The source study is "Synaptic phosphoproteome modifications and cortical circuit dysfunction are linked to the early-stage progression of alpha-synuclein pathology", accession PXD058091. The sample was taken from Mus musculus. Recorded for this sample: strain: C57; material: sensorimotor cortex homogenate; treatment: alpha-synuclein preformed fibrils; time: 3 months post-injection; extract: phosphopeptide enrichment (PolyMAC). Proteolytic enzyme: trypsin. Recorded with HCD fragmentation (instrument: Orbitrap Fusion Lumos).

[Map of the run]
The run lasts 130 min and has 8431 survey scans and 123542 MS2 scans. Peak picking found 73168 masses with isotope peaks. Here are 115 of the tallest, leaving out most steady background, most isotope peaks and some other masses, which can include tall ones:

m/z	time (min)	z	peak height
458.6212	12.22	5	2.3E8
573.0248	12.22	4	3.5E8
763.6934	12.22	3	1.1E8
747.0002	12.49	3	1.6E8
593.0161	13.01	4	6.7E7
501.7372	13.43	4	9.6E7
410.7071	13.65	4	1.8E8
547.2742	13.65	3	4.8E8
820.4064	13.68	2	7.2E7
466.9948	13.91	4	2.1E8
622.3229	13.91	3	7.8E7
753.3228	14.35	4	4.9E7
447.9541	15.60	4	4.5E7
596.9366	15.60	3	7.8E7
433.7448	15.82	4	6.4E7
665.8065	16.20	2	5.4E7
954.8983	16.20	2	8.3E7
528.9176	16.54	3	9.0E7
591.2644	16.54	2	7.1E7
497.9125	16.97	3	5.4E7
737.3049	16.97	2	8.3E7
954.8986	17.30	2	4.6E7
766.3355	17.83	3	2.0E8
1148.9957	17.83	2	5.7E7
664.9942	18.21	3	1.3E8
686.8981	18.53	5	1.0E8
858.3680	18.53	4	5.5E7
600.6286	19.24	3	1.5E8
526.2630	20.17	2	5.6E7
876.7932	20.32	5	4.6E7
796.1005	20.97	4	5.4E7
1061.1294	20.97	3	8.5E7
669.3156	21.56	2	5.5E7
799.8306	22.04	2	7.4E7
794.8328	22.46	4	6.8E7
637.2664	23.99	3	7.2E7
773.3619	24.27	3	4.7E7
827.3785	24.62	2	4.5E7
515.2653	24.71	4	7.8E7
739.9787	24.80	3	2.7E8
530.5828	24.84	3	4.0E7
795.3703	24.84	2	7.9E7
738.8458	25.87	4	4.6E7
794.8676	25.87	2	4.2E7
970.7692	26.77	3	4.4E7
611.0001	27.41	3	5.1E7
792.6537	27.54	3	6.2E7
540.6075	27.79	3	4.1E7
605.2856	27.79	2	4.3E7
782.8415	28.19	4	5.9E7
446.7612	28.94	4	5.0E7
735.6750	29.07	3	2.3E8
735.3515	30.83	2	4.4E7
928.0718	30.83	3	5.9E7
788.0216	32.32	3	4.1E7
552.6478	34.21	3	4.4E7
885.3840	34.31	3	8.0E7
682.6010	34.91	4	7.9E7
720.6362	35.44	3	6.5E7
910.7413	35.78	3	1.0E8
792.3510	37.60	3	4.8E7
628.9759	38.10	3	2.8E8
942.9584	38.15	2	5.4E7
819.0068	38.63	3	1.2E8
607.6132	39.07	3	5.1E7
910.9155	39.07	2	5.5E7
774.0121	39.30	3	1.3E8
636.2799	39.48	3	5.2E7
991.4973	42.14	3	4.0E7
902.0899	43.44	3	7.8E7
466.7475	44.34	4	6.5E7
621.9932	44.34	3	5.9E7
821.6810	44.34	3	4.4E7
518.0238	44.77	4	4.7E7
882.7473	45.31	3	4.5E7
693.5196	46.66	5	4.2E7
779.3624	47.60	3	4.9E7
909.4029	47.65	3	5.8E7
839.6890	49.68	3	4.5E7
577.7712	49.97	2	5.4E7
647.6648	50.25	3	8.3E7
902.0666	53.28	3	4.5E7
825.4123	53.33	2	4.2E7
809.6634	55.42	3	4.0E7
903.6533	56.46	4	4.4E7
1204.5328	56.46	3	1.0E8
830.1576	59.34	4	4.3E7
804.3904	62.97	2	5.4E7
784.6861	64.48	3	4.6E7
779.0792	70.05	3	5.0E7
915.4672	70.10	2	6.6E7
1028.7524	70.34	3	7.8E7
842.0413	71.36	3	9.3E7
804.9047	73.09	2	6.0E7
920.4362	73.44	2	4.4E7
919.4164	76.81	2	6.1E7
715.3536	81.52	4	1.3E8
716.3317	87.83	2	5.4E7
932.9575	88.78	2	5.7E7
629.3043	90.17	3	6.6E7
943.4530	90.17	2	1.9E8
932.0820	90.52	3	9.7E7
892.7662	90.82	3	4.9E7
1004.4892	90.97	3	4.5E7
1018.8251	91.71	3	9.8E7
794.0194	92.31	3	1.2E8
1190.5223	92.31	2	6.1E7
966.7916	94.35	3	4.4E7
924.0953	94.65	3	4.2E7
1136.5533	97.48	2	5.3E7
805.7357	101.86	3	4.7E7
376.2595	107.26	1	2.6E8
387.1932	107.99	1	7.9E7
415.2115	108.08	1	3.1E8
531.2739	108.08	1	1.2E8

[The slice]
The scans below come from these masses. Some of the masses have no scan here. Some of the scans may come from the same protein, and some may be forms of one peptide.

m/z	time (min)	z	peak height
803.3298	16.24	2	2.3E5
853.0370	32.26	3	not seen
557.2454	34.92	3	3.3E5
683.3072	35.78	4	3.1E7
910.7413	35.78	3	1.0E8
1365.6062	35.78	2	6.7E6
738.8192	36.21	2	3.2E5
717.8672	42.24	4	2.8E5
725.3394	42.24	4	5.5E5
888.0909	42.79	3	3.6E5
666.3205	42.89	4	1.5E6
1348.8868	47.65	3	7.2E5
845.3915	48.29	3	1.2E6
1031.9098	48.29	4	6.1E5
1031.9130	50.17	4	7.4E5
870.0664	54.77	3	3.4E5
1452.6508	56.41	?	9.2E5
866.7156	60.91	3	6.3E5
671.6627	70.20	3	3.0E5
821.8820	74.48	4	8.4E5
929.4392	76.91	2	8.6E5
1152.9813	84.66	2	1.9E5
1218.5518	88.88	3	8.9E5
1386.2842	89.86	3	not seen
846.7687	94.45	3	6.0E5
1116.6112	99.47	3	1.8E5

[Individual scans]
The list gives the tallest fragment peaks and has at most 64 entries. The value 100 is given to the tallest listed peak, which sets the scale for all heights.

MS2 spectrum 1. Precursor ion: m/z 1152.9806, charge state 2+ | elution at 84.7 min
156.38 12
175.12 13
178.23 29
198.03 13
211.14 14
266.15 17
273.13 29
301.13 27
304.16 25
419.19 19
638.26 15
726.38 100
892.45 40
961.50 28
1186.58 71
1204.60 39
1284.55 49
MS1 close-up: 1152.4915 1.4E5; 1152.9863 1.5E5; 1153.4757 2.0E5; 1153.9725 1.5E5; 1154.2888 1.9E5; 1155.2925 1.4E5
Best candidate: NWYQSMIPQS[Phospho]PS[Phospho]PPLDER, probability 0.45 / NWYQS[Phospho]MIPQSPS[Phospho]PPLDER, probability 0.35 / NWY[Phospho]QSMIPQSPS[Phospho]PPLDER, probability 0.10
Positional isomers that this scan does not fully resolve.
Explained peaks, assuming the first: 175.12 = y1 | 304.16 = y2 | 419.19 = y3 | 726.38 = y6 | 301.13 = b2 | 892.45 = y8-H3PO4 | 1284.55 = y11-H3PO4 | 273.13 = a2 | 211.14 = internal IP

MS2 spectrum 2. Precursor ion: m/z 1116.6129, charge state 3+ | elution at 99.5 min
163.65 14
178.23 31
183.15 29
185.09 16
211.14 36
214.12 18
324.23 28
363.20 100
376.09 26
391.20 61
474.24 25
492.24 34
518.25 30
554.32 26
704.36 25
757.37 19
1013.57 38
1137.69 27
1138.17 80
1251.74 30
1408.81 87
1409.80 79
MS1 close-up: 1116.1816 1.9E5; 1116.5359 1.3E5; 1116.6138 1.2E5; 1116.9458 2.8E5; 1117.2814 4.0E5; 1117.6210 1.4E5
Best candidate: [Gln->pyro-Glu]-QPS[Phospho]ITTGVNIPIITELAKPGKLPLVSVNQEK, probability 0.85
Explained peaks: 518.25 = y4 | 704.36 = y6 | 1013.57 = y9 | 1408.81 = y13 | 1137.69 = y21^2 | 376.09 = b3 | 391.20 = b4-H3PO4 | 492.24 = b5-H3PO4 | 324.23 = internal IPI | 554.32 = internal PIITE

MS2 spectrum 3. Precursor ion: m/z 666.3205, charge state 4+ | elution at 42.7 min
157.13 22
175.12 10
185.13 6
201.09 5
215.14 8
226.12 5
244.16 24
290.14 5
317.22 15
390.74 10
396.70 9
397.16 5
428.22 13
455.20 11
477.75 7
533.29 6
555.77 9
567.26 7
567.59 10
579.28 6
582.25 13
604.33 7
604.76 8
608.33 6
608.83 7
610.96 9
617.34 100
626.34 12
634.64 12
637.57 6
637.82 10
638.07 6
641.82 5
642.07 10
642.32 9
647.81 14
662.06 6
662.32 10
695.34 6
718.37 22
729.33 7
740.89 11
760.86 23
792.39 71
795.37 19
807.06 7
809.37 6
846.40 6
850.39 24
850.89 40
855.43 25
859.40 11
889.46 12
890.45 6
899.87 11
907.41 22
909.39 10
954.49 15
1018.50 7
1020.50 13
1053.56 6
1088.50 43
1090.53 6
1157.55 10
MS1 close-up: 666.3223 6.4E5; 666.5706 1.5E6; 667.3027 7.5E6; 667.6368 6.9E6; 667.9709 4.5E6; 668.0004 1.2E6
Best candidate: KS[Phospho]SSSVHLM[Oxidation]EPQTTVVHNATDGIK, probability 0.30 / KSSSS[Phospho]VHLM[Oxidation]EPQTTVVHNATDGIK, probability 0.20 / KSSS[Phospho]SVHLM[Oxidation]EPQTTVVHNATDGIK, probability 0.20 / KSS[Phospho]SSVHLM[Oxidation]EPQTTVVHNATDGIK, probability 0.15
Positional isomers that this scan does not fully resolve.
Explained peaks, assuming the first: 317.22 = y3 | 533.29 = y5 | 604.33 = y6 | 718.37 = y7 | 855.43 = y8 | 428.22 = y8^2 | 954.49 = y9 | 477.75 = y9^2 | 1053.56 = y10 | 740.89 = y14^2 | 397.16 = b7^2 | 695.34 = b7-H3PO4 | 641.82 = prec-H3PO4^4 | 662.06 = prec-NH3^4 | 642.07 = prec-H3PO4^4 iso1 | 642.32 = prec-H3PO4^4 iso2 | 662.32 = prec-NH3^4 iso1

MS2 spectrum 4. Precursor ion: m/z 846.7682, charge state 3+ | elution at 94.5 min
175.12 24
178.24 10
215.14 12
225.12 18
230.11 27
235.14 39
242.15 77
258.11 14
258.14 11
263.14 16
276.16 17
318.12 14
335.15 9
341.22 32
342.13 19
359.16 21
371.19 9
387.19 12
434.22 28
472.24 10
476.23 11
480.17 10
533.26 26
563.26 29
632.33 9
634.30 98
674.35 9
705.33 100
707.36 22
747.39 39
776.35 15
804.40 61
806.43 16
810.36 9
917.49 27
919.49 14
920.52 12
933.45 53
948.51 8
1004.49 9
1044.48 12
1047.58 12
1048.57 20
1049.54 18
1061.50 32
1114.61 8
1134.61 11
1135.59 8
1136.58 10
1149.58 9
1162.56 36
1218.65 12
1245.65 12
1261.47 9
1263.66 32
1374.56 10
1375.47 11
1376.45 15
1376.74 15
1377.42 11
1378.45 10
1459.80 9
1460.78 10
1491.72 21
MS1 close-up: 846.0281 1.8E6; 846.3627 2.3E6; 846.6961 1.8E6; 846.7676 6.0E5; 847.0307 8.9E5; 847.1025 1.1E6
Best candidate: LQVLELDHVSEITQEVAAEVC[Carbamidomethyl]R, probability 0.99
Explained peaks: 175.12 = y1 | 335.15 = y2 | 434.22 = y3 | 563.26 = y4 | 634.30 = y5 | 705.33 = y6 | 804.40 = y7 | 933.45 = y8 | 1061.50 = y9 | 1162.56 = y10 | 1491.72 = y13 | 242.15 = b2 | 341.22 = b3 | 948.51 = b8 | 1047.58 = b9 | 1134.61 = b10 | 1263.66 = b11 | 632.33 = b11^2 | 1376.74 = b12 | 917.49 = b16^2 | 318.12 = y2-NH3 | 1044.48 = y9-NH3 | 225.12 = b2-NH3 | 1245.65 = b11-H2O | 1459.80 = b13-H2O | 1460.78 = b13-NH3 | 920.52 = a8 | 215.14 = internal IT | 230.11 = internal TQ | 258.11 = internal QE | 359.16 = internal TQE | 371.19 = internal EVAA

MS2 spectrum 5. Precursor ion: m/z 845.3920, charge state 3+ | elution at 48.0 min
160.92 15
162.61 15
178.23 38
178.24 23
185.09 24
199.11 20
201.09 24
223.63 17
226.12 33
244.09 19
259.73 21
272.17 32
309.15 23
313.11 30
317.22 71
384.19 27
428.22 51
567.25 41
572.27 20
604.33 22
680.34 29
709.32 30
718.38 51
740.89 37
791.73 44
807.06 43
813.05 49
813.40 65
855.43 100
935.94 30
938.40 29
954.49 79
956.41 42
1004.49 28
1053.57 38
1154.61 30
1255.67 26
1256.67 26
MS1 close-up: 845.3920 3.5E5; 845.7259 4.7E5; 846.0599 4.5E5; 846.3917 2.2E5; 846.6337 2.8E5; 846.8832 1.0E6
Best candidate: S[Phospho]SSSVHLM[Oxidation]EPQTTVVHNATDGIK, probability 0.35 / SS[Phospho]SSVHLM[Oxidation]EPQTTVVHNATDGIK, probability 0.25 / SSS[Phospho]SVHLM[Oxidation]EPQTTVVHNATDGIK, probability 0.20 / SSSS[Phospho]VHLM[Oxidation]EPQTTVVHNATDGIK, probability 0.20
Positional isomers that this scan does not fully resolve.
Explained peaks, assuming the first: 317.22 = y3 | 604.33 = y6 | 718.38 = y7 | 855.43 = y8 | 428.22 = y8^2 | 954.49 = y9 | 1053.57 = y10 | 1154.61 = y11 | 1255.67 = y12 | 740.89 = y14^2 | 244.09 = b3-H3PO4 | 567.25 = b6-H3PO4 | 680.34 = b7-H3PO4 | 956.41 = b9-H3PO4 | 226.12 = internal PQ | 1256.67 = y12 iso1

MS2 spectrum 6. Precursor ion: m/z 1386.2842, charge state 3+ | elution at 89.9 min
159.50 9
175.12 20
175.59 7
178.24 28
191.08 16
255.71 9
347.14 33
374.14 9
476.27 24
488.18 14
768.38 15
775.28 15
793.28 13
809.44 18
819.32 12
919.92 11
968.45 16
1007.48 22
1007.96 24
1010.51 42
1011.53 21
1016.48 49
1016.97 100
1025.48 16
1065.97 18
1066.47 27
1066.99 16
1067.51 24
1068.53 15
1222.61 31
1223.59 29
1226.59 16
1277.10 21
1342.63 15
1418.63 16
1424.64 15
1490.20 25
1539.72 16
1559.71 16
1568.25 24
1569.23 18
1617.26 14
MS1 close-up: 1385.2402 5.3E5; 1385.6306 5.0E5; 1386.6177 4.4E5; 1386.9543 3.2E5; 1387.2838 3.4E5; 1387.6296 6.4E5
Best candidate: SMQFDDSIGVLQANSQGFTPPGMDRSS[Phospho]PDNSPVHGMLR at M+1, probability 0.35 / SMQFDDS[Phospho]IGVLQANSQGFTPPGMDRSSPDNSPVHGMLR at M+1, probability 0.10 / SMQFDDSIGVLQANSQGFT[Phospho]PPGMDRSSPDNSPVHGMLR at M+1, probability 0.10
Positional isomers that this scan does not fully resolve.
Explained peaks, assuming the first: 175.12 = y1 | 476.27 = y4 | 809.44 = y7 | 1010.51 = y9 | 1222.61 = y11 | 347.14 = b3 | 1016.48 = y19-H3PO4^2 | 1066.99 = y20-H3PO4^2 | 793.28 = b7-H2O | 1418.63 = b27-H3PO4^2 | 191.08 = a2 | 1016.97 = y19-H3PO4^2 iso1

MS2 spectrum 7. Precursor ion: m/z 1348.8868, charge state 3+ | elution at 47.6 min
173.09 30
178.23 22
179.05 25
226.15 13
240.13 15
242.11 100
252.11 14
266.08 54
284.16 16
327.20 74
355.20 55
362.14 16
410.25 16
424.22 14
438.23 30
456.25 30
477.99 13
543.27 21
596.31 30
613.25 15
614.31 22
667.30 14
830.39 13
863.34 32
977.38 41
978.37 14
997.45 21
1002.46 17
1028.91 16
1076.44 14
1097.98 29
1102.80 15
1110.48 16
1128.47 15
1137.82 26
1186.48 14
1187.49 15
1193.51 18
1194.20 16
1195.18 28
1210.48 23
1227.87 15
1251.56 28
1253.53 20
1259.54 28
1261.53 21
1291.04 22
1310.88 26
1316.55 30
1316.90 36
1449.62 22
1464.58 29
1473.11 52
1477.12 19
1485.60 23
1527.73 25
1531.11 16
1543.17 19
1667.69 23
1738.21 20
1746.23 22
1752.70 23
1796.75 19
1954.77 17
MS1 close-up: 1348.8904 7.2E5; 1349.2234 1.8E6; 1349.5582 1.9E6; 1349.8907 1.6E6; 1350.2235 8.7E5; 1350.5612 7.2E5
Best candidate: TAS[Phospho]LTSASSVDGSRPQPC[Carbamidomethyl]AHSDSSEGMGQVNHTMEVSC[Carbamidomethyl], probability 0.75 / T[Phospho]ASLTSASSVDGSRPQPC[Carbamidomethyl]AHSDSSEGMGQVNHTMEVSC[Carbamidomethyl], probability 0.10
Positional isomers that this scan does not fully resolve.
Explained peaks, assuming the first: 179.05 = y1 | 266.08 = y2 | 863.34 = y7 | 977.38 = y8 | 1076.44 = y9 | 1261.53 = y11 | 1449.62 = y13 | 1752.70 = y16 | 1954.77 = y18 | 1210.48 = y22^2 | 1473.11 = y27^2 | 1746.23 = y33^2 | 1796.75 = y34^2 | 173.09 = b2 | 1187.49 = y10-NH3 | 1464.58 = y27-NH3^2 | 242.11 = b3-H3PO4 | 355.20 = b4-H3PO4 | 456.25 = b5-H3PO4 | 543.27 = b6-H3PO4 | 614.31 = b7-H3PO4 | 1002.46 = b11-H3PO4 | 1527.73 = b16-H3PO4 | 1097.98 = b22-H3PO4^2 | 252.11 = internal NH | 362.14 = internal TME

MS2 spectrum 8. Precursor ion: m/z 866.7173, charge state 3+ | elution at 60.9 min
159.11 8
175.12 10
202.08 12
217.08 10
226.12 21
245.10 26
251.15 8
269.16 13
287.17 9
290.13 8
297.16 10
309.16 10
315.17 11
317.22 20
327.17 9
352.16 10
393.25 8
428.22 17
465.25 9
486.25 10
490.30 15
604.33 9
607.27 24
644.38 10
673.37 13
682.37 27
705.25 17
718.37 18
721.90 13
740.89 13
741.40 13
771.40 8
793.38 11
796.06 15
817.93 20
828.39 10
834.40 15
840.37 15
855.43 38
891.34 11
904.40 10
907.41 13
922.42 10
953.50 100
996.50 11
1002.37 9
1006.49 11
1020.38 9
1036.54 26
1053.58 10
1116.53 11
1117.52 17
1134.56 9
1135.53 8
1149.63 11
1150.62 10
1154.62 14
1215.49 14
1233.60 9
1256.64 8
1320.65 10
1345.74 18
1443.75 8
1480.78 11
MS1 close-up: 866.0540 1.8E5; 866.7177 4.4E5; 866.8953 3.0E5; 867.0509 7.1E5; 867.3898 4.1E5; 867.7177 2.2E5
Best candidate: S[Phospho]SSS[Phospho]VHLMEPQTTVVHNATDGIK, probability 0.20 / S[Phospho]S[Phospho]SSVHLMEPQTTVVHNATDGIK, probability 0.20 / S[Phospho]SS[Phospho]SVHLMEPQTTVVHNATDGIK, probability 0.20 / SS[Phospho]SS[Phospho]VHLMEPQTTVVHNATDGIK, probability 0.10
Positional isomers that this scan does not fully resolve.
Explained peaks, assuming the first: 317.22 = y3 | 159.11 = y3^2 | 604.33 = y6 | 718.37 = y7 | 855.43 = y8 | 428.22 = y8^2 | 1053.58 = y10 | 1154.62 = y11 | 1480.78 = y14 | 740.89 = y14^2 | 1036.54 = y10-NH3 | 891.34 = b8-H3PO4 | 1020.38 = b9-H3PO4 | 309.16 = internal PQT-H2O | 327.17 = internal PQT | 741.40 = y14^2 iso1

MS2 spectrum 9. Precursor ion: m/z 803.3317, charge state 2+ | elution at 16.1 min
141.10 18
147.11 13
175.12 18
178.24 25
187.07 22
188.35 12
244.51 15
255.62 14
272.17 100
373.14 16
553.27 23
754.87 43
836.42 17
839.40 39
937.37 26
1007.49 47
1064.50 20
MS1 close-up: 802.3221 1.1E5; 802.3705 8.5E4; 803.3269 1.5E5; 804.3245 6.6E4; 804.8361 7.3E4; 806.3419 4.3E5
Best candidate: ADADAGPAGGTAPDS[Phospho]PR, probability 0.98
Explained peaks: 175.12 = y1 | 272.17 = y2 | 937.37 = y9 | 187.07 = b2 | 373.14 = b4 | 553.27 = y5-H3PO4 | 839.40 = y9-H3PO4 | 1007.49 = y11-H3PO4 | 1064.50 = y12-H3PO4

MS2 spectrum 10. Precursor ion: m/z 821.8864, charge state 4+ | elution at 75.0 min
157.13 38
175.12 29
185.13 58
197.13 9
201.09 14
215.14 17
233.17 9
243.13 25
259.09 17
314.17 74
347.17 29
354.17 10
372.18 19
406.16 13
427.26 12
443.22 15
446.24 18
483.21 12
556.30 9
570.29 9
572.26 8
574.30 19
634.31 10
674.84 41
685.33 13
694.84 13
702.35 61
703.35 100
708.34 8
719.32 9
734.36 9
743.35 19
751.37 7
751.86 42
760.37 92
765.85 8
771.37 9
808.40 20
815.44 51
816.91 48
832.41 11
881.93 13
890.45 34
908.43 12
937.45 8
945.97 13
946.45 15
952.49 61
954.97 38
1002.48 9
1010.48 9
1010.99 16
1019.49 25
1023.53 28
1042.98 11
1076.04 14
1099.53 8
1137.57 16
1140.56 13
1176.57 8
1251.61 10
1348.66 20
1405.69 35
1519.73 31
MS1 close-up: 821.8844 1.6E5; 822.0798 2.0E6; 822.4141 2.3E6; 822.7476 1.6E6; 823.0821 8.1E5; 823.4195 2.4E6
Best candidate: S[Phospho]PSPISTLSHLAGSAGRTDDDAPSLHSETAAR, probability 0.60 / SPS[Phospho]PISTLSHLAGSAGRTDDDAPSLHSETAAR, probability 0.20
Positional isomers that this scan does not fully resolve.
Explained peaks, assuming the first: 175.12 = y1 | 634.31 = y6 | 771.37 = y7 | 570.29 = y11^2 | 1042.98 = y21^2 | 1099.53 = y22^2 | 908.43 = y27^3 | 708.34 = b14^2

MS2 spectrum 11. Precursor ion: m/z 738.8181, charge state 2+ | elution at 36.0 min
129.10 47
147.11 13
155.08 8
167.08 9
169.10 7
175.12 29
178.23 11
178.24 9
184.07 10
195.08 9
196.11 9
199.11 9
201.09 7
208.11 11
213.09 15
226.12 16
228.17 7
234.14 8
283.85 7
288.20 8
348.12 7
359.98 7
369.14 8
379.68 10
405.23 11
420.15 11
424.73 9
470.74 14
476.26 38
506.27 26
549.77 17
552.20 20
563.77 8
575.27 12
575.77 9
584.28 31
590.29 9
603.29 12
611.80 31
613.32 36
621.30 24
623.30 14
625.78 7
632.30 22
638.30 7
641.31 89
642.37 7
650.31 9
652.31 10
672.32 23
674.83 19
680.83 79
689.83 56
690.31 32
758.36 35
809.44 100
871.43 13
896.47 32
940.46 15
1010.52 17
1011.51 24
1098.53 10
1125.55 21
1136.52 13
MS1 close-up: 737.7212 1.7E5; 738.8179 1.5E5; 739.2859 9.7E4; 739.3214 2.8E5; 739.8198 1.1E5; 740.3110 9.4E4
Best candidate: SS[Phospho]PDNSPVHGMLR, probability 0.55 / S[Phospho]SPDNSPVHGMLR, probability 0.40
Positional isomers that this scan does not fully resolve.
Explained peaks, assuming the first: 175.12 = y1 | 288.20 = y2 | 476.26 = y4 | 613.32 = y5 | 809.44 = y7 | 405.23 = y7^2 | 896.47 = y8 | 1010.52 = y9 | 1125.55 = y10 | 611.80 = y11^2 | 603.29 = y11-NH3^2 | 369.14 = b4-H3PO4 | 689.83 = prec-H3PO4^2

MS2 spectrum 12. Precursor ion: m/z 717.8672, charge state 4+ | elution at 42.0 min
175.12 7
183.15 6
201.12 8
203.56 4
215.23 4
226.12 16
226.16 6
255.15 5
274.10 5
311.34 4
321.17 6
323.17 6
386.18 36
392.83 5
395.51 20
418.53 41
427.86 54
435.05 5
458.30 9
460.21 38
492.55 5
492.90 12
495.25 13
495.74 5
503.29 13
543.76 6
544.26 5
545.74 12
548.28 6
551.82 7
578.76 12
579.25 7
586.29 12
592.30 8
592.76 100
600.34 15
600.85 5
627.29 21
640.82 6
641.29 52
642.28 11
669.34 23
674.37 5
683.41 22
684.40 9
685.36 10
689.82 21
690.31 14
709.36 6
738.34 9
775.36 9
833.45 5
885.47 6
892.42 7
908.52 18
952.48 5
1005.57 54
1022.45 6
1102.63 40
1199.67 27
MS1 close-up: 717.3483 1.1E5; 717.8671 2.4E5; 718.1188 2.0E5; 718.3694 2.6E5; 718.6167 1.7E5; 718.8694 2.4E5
Best candidate: VISHDRDS[Phospho]PPPPPPPPPPPQPQPTLK, probability 0.70 / VIS[Phospho]HDRDSPPPPPPPPPPPQPQPTLK, probability 0.20
Positional isomers that this scan does not fully resolve.
Explained peaks, assuming the first: 458.30 = y4 | 683.41 = y6 | 908.52 = y8 | 1005.57 = y9 | 503.29 = y9^2 | 1102.63 = y10 | 1199.67 = y11 | 600.34 = y11^2 | 592.76 = b10^2 | 395.51 = b10^3 | 641.29 = b11^2 | 427.86 = b11^3 | 460.21 = b12^3 | 738.34 = b13^2 | 892.42 = b8-H3PO4 | 495.25 = b9-H3PO4^2 | 543.76 = b10-H3PO4^2 | 592.30 = b11-H3PO4^2 | 640.82 = b12-H3PO4^2 | 201.12 = internal IS | 226.12 = internal PQ | 323.17 = internal PPQ | 548.28 = internal PPQPQ

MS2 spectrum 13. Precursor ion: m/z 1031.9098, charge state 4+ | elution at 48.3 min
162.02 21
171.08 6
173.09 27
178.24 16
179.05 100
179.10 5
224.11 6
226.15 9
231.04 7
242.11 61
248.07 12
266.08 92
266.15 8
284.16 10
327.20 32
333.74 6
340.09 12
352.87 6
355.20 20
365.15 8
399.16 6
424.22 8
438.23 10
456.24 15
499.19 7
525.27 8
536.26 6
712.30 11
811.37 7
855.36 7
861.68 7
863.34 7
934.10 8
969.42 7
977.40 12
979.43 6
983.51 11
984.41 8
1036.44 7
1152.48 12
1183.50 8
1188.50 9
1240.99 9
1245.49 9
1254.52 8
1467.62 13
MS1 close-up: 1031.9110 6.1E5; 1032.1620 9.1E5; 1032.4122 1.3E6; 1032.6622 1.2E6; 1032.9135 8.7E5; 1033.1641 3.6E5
Best candidate: TAS[Phospho]LTSASSVDGSRPQPC[Carbamidomethyl]AHSDSS[Phospho]EGMGQVNHTMEVSC[Carbamidomethyl], probability 0.10 / TAS[Phospho]LTSASSVDGSRPQPC[Carbamidomethyl]AHS[Phospho]DSSEGMGQVNHTMEVSC[Carbamidomethyl], probability 0.10 / TAS[Phospho]LTSASSVDGSRPQPC[Carbamidomethyl]AHSDS[Phospho]SEGMGQVNHTMEVSC[Carbamidomethyl], probability 0.10 / TAS[Phospho]LTSASS[Phospho]VDGSRPQPC[Carbamidomethyl]AHSDSSEGMGQVNHTMEVSC[Carbamidomethyl], probability 0.10
Positional isomers that this scan does not fully resolve.
Explained peaks, assuming the first: 179.05 = y1 | 266.08 = y2 | 365.15 = y3 | 863.34 = y7 | 977.40 = y8 | 173.09 = b2 | 340.09 = b3 | 712.30 = b7 | 248.07 = y2-H2O | 242.11 = b3-H3PO4 | 355.20 = b4-H3PO4 | 456.24 = b5-H3PO4

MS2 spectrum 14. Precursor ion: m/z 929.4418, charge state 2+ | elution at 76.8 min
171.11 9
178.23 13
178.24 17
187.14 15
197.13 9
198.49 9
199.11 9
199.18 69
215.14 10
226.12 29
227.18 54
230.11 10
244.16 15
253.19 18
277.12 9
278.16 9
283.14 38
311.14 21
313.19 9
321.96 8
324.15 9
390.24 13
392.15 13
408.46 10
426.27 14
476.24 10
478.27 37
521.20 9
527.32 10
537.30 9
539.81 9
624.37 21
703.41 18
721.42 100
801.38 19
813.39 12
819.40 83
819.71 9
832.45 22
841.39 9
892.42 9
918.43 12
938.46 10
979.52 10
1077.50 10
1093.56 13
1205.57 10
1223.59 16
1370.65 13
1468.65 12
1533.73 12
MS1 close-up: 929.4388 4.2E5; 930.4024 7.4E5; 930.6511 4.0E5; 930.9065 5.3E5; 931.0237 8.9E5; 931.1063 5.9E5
Best candidate: LIYFEDEQPPTLS[Phospho]PK at M+1, probability 0.95
Explained peaks: 244.16 = y2 | 819.40 = y7 | 227.18 = b2 | 390.24 = b3 | 537.30 = b4 | 313.19 = y3-H3PO4 | 426.27 = y4-H3PO4 | 527.32 = y5-H3PO4 | 624.37 = y6-H3PO4 | 721.42 = y7-H3PO4 | 801.38 = y7-H2O | 199.18 = a2 | 171.11 = internal PT-CO | 187.14 = internal TL-CO | 197.13 = internal TL-H2O | 199.11 = internal PT | 215.14 = internal TL | 226.12 = internal QP | 277.12 = internal FE | 283.14 = internal YF-CO | 311.14 = internal YF | 392.15 = internal FED

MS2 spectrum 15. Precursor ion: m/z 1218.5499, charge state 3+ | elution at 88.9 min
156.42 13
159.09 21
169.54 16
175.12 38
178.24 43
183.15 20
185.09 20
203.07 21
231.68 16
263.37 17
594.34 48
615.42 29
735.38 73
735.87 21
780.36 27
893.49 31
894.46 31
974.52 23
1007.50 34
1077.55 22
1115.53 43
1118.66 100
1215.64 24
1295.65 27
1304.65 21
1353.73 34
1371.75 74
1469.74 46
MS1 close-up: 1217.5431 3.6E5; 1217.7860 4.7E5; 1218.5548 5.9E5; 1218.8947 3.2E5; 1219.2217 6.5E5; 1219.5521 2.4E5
Best candidate: DSVDSGSTTPNS[Phospho]PVSESALC[Carbamidomethyl]IPSS[Phospho]PKYDTLIIR, probability 0.30 / DSVDSGSTT[Phospho]PNSPVSESALC[Carbamidomethyl]IPSS[Phospho]PKYDTLIIR, probability 0.15 / DSVDS[Phospho]GSTTPNSPVSESALC[Carbamidomethyl]IPSS[Phospho]PKYDTLIIR, probability 0.15 / DSVDSGS[Phospho]TTPNSPVSESALC[Carbamidomethyl]IPSS[Phospho]PKYDTLIIR, probability 0.05
Positional isomers that this scan does not fully resolve.
Explained peaks, assuming the first: 175.12 = y1 | 615.42 = y5 | 893.49 = y7 | 1118.66 = y9 | 1469.74 = y12 | 735.38 = y12^2 | 1007.50 = y17^2 | 1115.53 = y19^2 | 203.07 = b2 | 594.34 = y10-H3PO4^2 | 1371.75 = y12-H3PO4 | 185.09 = internal PS

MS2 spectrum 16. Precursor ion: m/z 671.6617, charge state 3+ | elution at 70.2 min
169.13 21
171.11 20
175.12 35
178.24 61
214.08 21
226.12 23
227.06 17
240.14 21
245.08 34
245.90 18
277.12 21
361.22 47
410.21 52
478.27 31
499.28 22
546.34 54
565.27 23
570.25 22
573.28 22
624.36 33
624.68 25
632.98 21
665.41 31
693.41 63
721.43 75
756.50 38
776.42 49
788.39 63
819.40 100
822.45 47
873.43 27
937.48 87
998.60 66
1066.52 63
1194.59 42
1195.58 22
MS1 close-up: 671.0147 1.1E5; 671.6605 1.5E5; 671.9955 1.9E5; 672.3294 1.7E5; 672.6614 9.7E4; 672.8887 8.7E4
Best candidate: RLIYFEDEQPPTLS[Phospho]PK, probability 0.85 / RLIYFEDEQPPT[Phospho]LSPK, probability 0.05
Positional isomers that this scan does not fully resolve.
Explained peaks, assuming the first: 819.40 = y7 | 410.21 = y7^2 | 546.34 = b4 | 693.41 = b5 | 822.45 = b6 | 937.48 = b7 | 1066.52 = b8 | 1194.59 = b9 | 721.43 = y7-H3PO4 | 361.22 = y7-H3PO4^2 | 226.12 = internal QP | 245.08 = internal ED | 277.12 = internal FE

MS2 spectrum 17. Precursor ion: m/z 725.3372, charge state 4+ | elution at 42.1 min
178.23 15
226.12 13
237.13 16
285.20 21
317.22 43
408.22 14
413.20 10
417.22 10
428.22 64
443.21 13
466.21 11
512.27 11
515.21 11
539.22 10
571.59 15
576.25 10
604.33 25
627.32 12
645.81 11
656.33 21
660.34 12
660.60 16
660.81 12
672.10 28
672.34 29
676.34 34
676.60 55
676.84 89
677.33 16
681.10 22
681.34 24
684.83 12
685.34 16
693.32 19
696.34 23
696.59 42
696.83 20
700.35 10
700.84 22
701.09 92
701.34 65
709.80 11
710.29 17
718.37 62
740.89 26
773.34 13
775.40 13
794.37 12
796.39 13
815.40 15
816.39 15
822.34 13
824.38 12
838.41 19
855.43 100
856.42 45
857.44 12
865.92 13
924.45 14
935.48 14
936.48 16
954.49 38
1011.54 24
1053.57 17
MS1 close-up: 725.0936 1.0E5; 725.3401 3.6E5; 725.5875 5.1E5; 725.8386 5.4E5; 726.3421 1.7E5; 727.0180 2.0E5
Best candidate: RKS[Phospho]SSS[Phospho]VHLM[Oxidation]EPQTTVVHNATDGIK, probability 0.20 / RKS[Phospho]SS[Phospho]SVHLM[Oxidation]EPQTTVVHNATDGIK, probability 0.20 / RKS[Phospho]S[Phospho]SSVHLM[Oxidation]EPQTTVVHNATDGIK, probability 0.20 / RKSS[Phospho]S[Phospho]SVHLM[Oxidation]EPQTTVVHNATDGIK, probability 0.15
Positional isomers that this scan does not fully resolve.
Explained peaks, assuming the first: 317.22 = y3 | 604.33 = y6 | 718.37 = y7 | 855.43 = y8 | 428.22 = y8^2 | 954.49 = y9 | 1053.57 = y10 | 740.89 = y14^2 | 935.48 = y17^2 | 285.20 = b2 | 822.34 = b13^2 | 701.34 = y7-NH3 | 838.41 = y8-NH3 | 466.21 = b8-H3PO4^2 | 773.34 = b13-H3PO4^2 | 700.84 = prec-H3PO4^4

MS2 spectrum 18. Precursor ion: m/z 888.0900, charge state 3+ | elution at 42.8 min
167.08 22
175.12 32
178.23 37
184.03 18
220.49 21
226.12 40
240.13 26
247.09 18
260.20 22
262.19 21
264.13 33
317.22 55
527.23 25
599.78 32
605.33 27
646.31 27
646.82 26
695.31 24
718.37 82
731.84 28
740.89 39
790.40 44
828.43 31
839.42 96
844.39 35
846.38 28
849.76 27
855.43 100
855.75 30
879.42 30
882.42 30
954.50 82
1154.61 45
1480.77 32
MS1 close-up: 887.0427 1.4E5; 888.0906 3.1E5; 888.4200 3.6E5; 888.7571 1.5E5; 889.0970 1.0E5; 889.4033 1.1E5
Best candidate: KS[Phospho]SSSVHLM[Oxidation]EPQTTVVHNATDGIK, probability 0.30 / KSSSS[Phospho]VHLM[Oxidation]EPQTTVVHNATDGIK, probability 0.20 / KSSS[Phospho]SVHLM[Oxidation]EPQTTVVHNATDGIK, probability 0.20 / KSS[Phospho]SSVHLM[Oxidation]EPQTTVVHNATDGIK, probability 0.15
Positional isomers that this scan does not fully resolve.
Explained peaks, assuming the first: 260.20 = y2 | 317.22 = y3 | 718.37 = y7 | 855.43 = y8 | 954.50 = y9 | 1154.61 = y11 | 1480.77 = y14 | 740.89 = y14^2 | 527.23 = b9^2 | 695.31 = b12-H2O^2 | 882.42 = prec-NH3^3 | 226.12 = internal PQ

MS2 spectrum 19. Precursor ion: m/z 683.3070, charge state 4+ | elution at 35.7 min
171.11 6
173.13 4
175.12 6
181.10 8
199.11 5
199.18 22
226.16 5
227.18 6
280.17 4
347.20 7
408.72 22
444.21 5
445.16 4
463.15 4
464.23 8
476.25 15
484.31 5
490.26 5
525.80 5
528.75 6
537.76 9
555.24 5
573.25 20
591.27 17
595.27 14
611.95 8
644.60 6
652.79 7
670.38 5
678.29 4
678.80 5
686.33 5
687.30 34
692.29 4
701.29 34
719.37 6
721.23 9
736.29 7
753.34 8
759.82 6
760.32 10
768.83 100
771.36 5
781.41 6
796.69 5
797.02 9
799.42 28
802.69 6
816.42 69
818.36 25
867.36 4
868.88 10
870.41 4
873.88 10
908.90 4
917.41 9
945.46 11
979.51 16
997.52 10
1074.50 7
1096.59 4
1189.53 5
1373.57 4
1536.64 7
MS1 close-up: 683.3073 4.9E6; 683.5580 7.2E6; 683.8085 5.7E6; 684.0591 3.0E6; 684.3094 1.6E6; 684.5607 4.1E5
Best candidate: LLKEGEEPTVYS[Phospho]DDEEPKDETAR, probability 0.99
Explained peaks: 175.12 = y1 | 347.20 = y3 | 476.25 = y4 | 591.27 = y5 | 719.37 = y6 | 816.42 = y7 | 408.72 = y7^2 | 945.46 = y8 | 1074.50 = y9 | 537.76 = y9^2 | 1189.53 = y10 | 595.27 = y10^2 | 652.79 = y11^2 | 736.29 = y12^2 | 867.36 = y14^2 | 644.60 = y16^3 | 227.18 = b2 | 484.31 = b4 | 670.38 = b6 | 799.42 = b7 | 997.52 = b9 | 1096.59 = b10 | 464.23 = y8-H2O^2 | 528.75 = y9-H2O^2 | 1373.57 = y12-H3PO4 | 687.30 = y12-H3PO4^2 | 1536.64 = y13-H3PO4 | 768.83 = y13-H3PO4^2 | 818.36 = y14-H3PO4^2 | 868.88 = y15-H3PO4^2 | 917.41 = y16-H3PO4^2 | 781.41 = b7-H2O | 979.51 = b9-H2O | 490.26 = b9-H2O^2 | 908.90 = b16-H3PO4^2 | 199.18 = a2 | 171.11 = internal PT-CO | 181.10 = internal PT-H2O | 199.11 = internal PT | 226.16 = internal PK | 444.21 = internal KEGE | 445.16 = internal EGEE

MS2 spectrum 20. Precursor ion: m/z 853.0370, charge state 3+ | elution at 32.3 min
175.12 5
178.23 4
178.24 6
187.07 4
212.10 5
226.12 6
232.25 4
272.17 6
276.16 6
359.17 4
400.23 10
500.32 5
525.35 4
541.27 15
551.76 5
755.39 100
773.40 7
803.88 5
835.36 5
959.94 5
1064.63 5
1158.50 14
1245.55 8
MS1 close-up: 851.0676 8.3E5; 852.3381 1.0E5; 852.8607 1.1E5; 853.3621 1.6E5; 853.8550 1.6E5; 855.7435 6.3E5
Best candidate: SRDLS[Phospho]PPDNHLSPQNDDSPETR, probability 0.80 / SRDLSPPDNHLS[Phospho]PQNDDSPETR, probability 0.05
Positional isomers that this scan does not fully resolve.
Explained peaks, assuming the first: 175.12 = y1 | 276.16 = y2 | 1158.50 = y10 | 1245.55 = y11 | 959.94 = y17^2 | 359.17 = b3 | 541.27 = b5-H3PO4

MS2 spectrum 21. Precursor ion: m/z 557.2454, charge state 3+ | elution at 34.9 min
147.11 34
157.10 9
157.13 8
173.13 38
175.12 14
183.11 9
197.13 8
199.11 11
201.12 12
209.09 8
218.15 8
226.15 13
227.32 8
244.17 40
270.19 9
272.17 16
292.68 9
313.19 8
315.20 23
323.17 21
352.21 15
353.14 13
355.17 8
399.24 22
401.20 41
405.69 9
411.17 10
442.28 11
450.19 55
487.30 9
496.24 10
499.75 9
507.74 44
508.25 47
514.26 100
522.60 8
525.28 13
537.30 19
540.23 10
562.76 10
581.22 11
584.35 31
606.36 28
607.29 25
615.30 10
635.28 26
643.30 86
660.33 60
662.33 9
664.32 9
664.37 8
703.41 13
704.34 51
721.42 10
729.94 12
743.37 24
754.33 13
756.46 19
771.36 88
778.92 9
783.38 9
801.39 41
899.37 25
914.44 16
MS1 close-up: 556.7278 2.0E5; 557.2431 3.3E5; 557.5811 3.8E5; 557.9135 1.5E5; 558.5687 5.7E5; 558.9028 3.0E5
Best candidate: RLEDEQPPT[Phospho]LS[Phospho]PK, probability 0.99
Explained peaks: 147.11 = y1 | 244.17 = y2 | 411.17 = y3 | 899.37 = y7 | 450.19 = y7^2 | 270.19 = b2 | 399.24 = b3 | 514.26 = b4 | 643.30 = b5 | 771.36 = b6 | 226.15 = y2-H2O | 313.19 = y3-H3PO4 | 157.10 = y3-H3PO4^2 | 607.29 = y5-H3PO4 | 704.34 = y6-H3PO4 | 801.39 = y7-H3PO4 | 401.20 = y7-H3PO4^2 | 754.33 = b6-NH3 | 743.37 = a6 | 323.17 = internal QPP

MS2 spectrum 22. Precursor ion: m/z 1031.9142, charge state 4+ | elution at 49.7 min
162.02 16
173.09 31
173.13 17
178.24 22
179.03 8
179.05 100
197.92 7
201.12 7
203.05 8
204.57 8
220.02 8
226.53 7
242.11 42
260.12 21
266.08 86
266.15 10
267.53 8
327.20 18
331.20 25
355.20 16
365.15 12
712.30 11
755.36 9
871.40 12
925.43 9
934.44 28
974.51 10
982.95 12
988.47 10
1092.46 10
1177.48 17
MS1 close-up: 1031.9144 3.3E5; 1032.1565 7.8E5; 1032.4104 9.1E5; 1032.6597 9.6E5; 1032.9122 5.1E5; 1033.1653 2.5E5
Best candidate: no peptide assigned

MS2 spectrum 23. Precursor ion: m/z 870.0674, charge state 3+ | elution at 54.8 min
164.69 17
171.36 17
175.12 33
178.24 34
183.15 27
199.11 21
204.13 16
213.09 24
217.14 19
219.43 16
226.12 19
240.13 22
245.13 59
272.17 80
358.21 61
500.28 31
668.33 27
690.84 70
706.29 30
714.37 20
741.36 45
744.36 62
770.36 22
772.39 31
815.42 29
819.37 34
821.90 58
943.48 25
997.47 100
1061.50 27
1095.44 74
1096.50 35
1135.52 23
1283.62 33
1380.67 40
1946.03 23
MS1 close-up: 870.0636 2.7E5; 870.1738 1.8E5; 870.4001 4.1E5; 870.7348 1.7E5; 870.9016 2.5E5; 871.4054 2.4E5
Best candidate: SS[Phospho]SIDGSNVTVTPGPGEQTVDVEPR, probability 0.25 / SSS[Phospho]IDGSNVTVTPGPGEQTVDVEPR, probability 0.25 / S[Phospho]SSIDGSNVTVTPGPGEQTVDVEPR, probability 0.20 / SSSIDGS[Phospho]NVTVTPGPGEQTVDVEPR, probability 0.15
Positional isomers that this scan does not fully resolve.
Explained peaks, assuming the first: 175.12 = y1 | 272.17 = y2 | 500.28 = y4 | 714.37 = y6 | 815.42 = y7 | 943.48 = y8 | 1283.62 = y12 | 1380.67 = y13 | 690.84 = y13^2 | 741.36 = y14^2

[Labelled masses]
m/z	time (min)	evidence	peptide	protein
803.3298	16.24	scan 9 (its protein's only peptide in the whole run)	ADADAGPAGGTAPDS[Phospho]PR	Cyth2 (rests on one peptide)
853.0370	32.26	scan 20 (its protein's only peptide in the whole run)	SRDLS[Phospho]PPDNHLSPQNDDSPETR (site uncertain)	Trim37 (rests on one peptide)
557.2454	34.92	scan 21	RLEDEQPPT[Phospho]LS[Phospho]PK	Kcnma1
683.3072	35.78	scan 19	LLKEGEEPTVYS[Phospho]DDEEPKDETAR	Pgrmc1
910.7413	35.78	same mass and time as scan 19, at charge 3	LLKEGEEPTVYS[Phospho]DDEEPKDETAR	Pgrmc1
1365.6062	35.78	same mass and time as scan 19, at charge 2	LLKEGEEPTVYS[Phospho]DDEEPKDETAR	Pgrmc1
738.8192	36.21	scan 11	SS[Phospho]PDNSPVHGMLR (site uncertain)	Kcnma1
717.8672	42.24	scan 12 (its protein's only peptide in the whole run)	VISHDRDS[Phospho]PPPPPPPPPPPQPQPTLK (site uncertain)	Virma (rests on one peptide)
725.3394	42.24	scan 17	RKS[Phospho]SSS[Phospho]VHLM[Oxidation]EPQTTVVHNATDGIK (only a guess)	Camk2g, if the peptide is right
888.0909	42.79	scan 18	KS[Phospho]SSSVHLM[Oxidation]EPQTTVVHNATDGIK (site uncertain)	Camk2g
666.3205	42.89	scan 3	KS[Phospho]SSSVHLM[Oxidation]EPQTTVVHNATDGIK (site uncertain)	Camk2g
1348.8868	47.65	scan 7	TAS[Phospho]LTSASSVDGSRPQPC[Carbamidomethyl]AHSDSSEGMGQVNHTMEVSC[Carbamidomethyl] (site uncertain)	Ndrg4
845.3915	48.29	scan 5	S[Phospho]SSSVHLM[Oxidation]EPQTTVVHNATDGIK (site uncertain)	Camk2g
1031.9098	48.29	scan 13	TAS[Phospho]LTSASSVDGSRPQPC[Carbamidomethyl]AHSDSS[Phospho]EGMGQVNHTMEVSC[Carbamidomethyl] (only a guess)	Ndrg4, if the peptide is right
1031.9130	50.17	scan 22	unlabelled	-
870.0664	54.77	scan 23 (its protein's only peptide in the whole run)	SS[Phospho]SIDGSNVTVTPGPGEQTVDVEPR (site uncertain)	Trerf1 (rests on one peptide)
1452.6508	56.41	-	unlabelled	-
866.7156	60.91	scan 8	S[Phospho]SSS[Phospho]VHLMEPQTTVVHNATDGIK (only a guess)	Camk2g, if the peptide is right
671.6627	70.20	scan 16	RLIYFEDEQPPTLS[Phospho]PK (site uncertain)	a variant or close relative of Kcnma1
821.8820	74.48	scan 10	S[Phospho]PSPISTLSHLAGSAGRTDDDAPSLHSETAAR (uncertain)	Grm5, if the peptide is right
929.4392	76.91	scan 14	LIYFEDEQPPTLS[Phospho]PK at M+1	a variant or close relative of Kcnma1
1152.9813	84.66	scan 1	NWYQSMIPQS[Phospho]PS[Phospho]PPLDER (site uncertain)	Pde4b
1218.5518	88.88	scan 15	DSVDSGSTTPNS[Phospho]PVSESALC[Carbamidomethyl]IPSS[Phospho]PKYDTLIIR (only a guess)	Grm5, if the peptide is right
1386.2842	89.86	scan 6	SMQFDDSIGVLQANSQGFTPPGMDRSS[Phospho]PDNSPVHGMLR at M+1 (only a guess)	Kcnma1, if the peptide is right
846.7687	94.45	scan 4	LQVLELDHVSEITQEVAAEVC[Carbamidomethyl]R	Fbxo41
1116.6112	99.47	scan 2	[Gln->pyro-Glu]-QPS[Phospho]ITTGVNIPIITELAKPGKLPLVSVNQEK	Kcnma1

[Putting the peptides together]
- Scans 2, 11, 14, 16 and 21: 5 peptides of Calcium-activated potassium channel subunit alpha-1 (Kcnma1, Q08460) or of its close relatives. Scan 6 may belong here too.
- Scans 3, 5 and 18: 2 peptides of Calcium/calmodulin-dependent protein kinase II gamma (Camk2g, A0A286YCB8). These scans cover residues 160-183 of its 224 residues. Scans 8 and 17 may belong here too.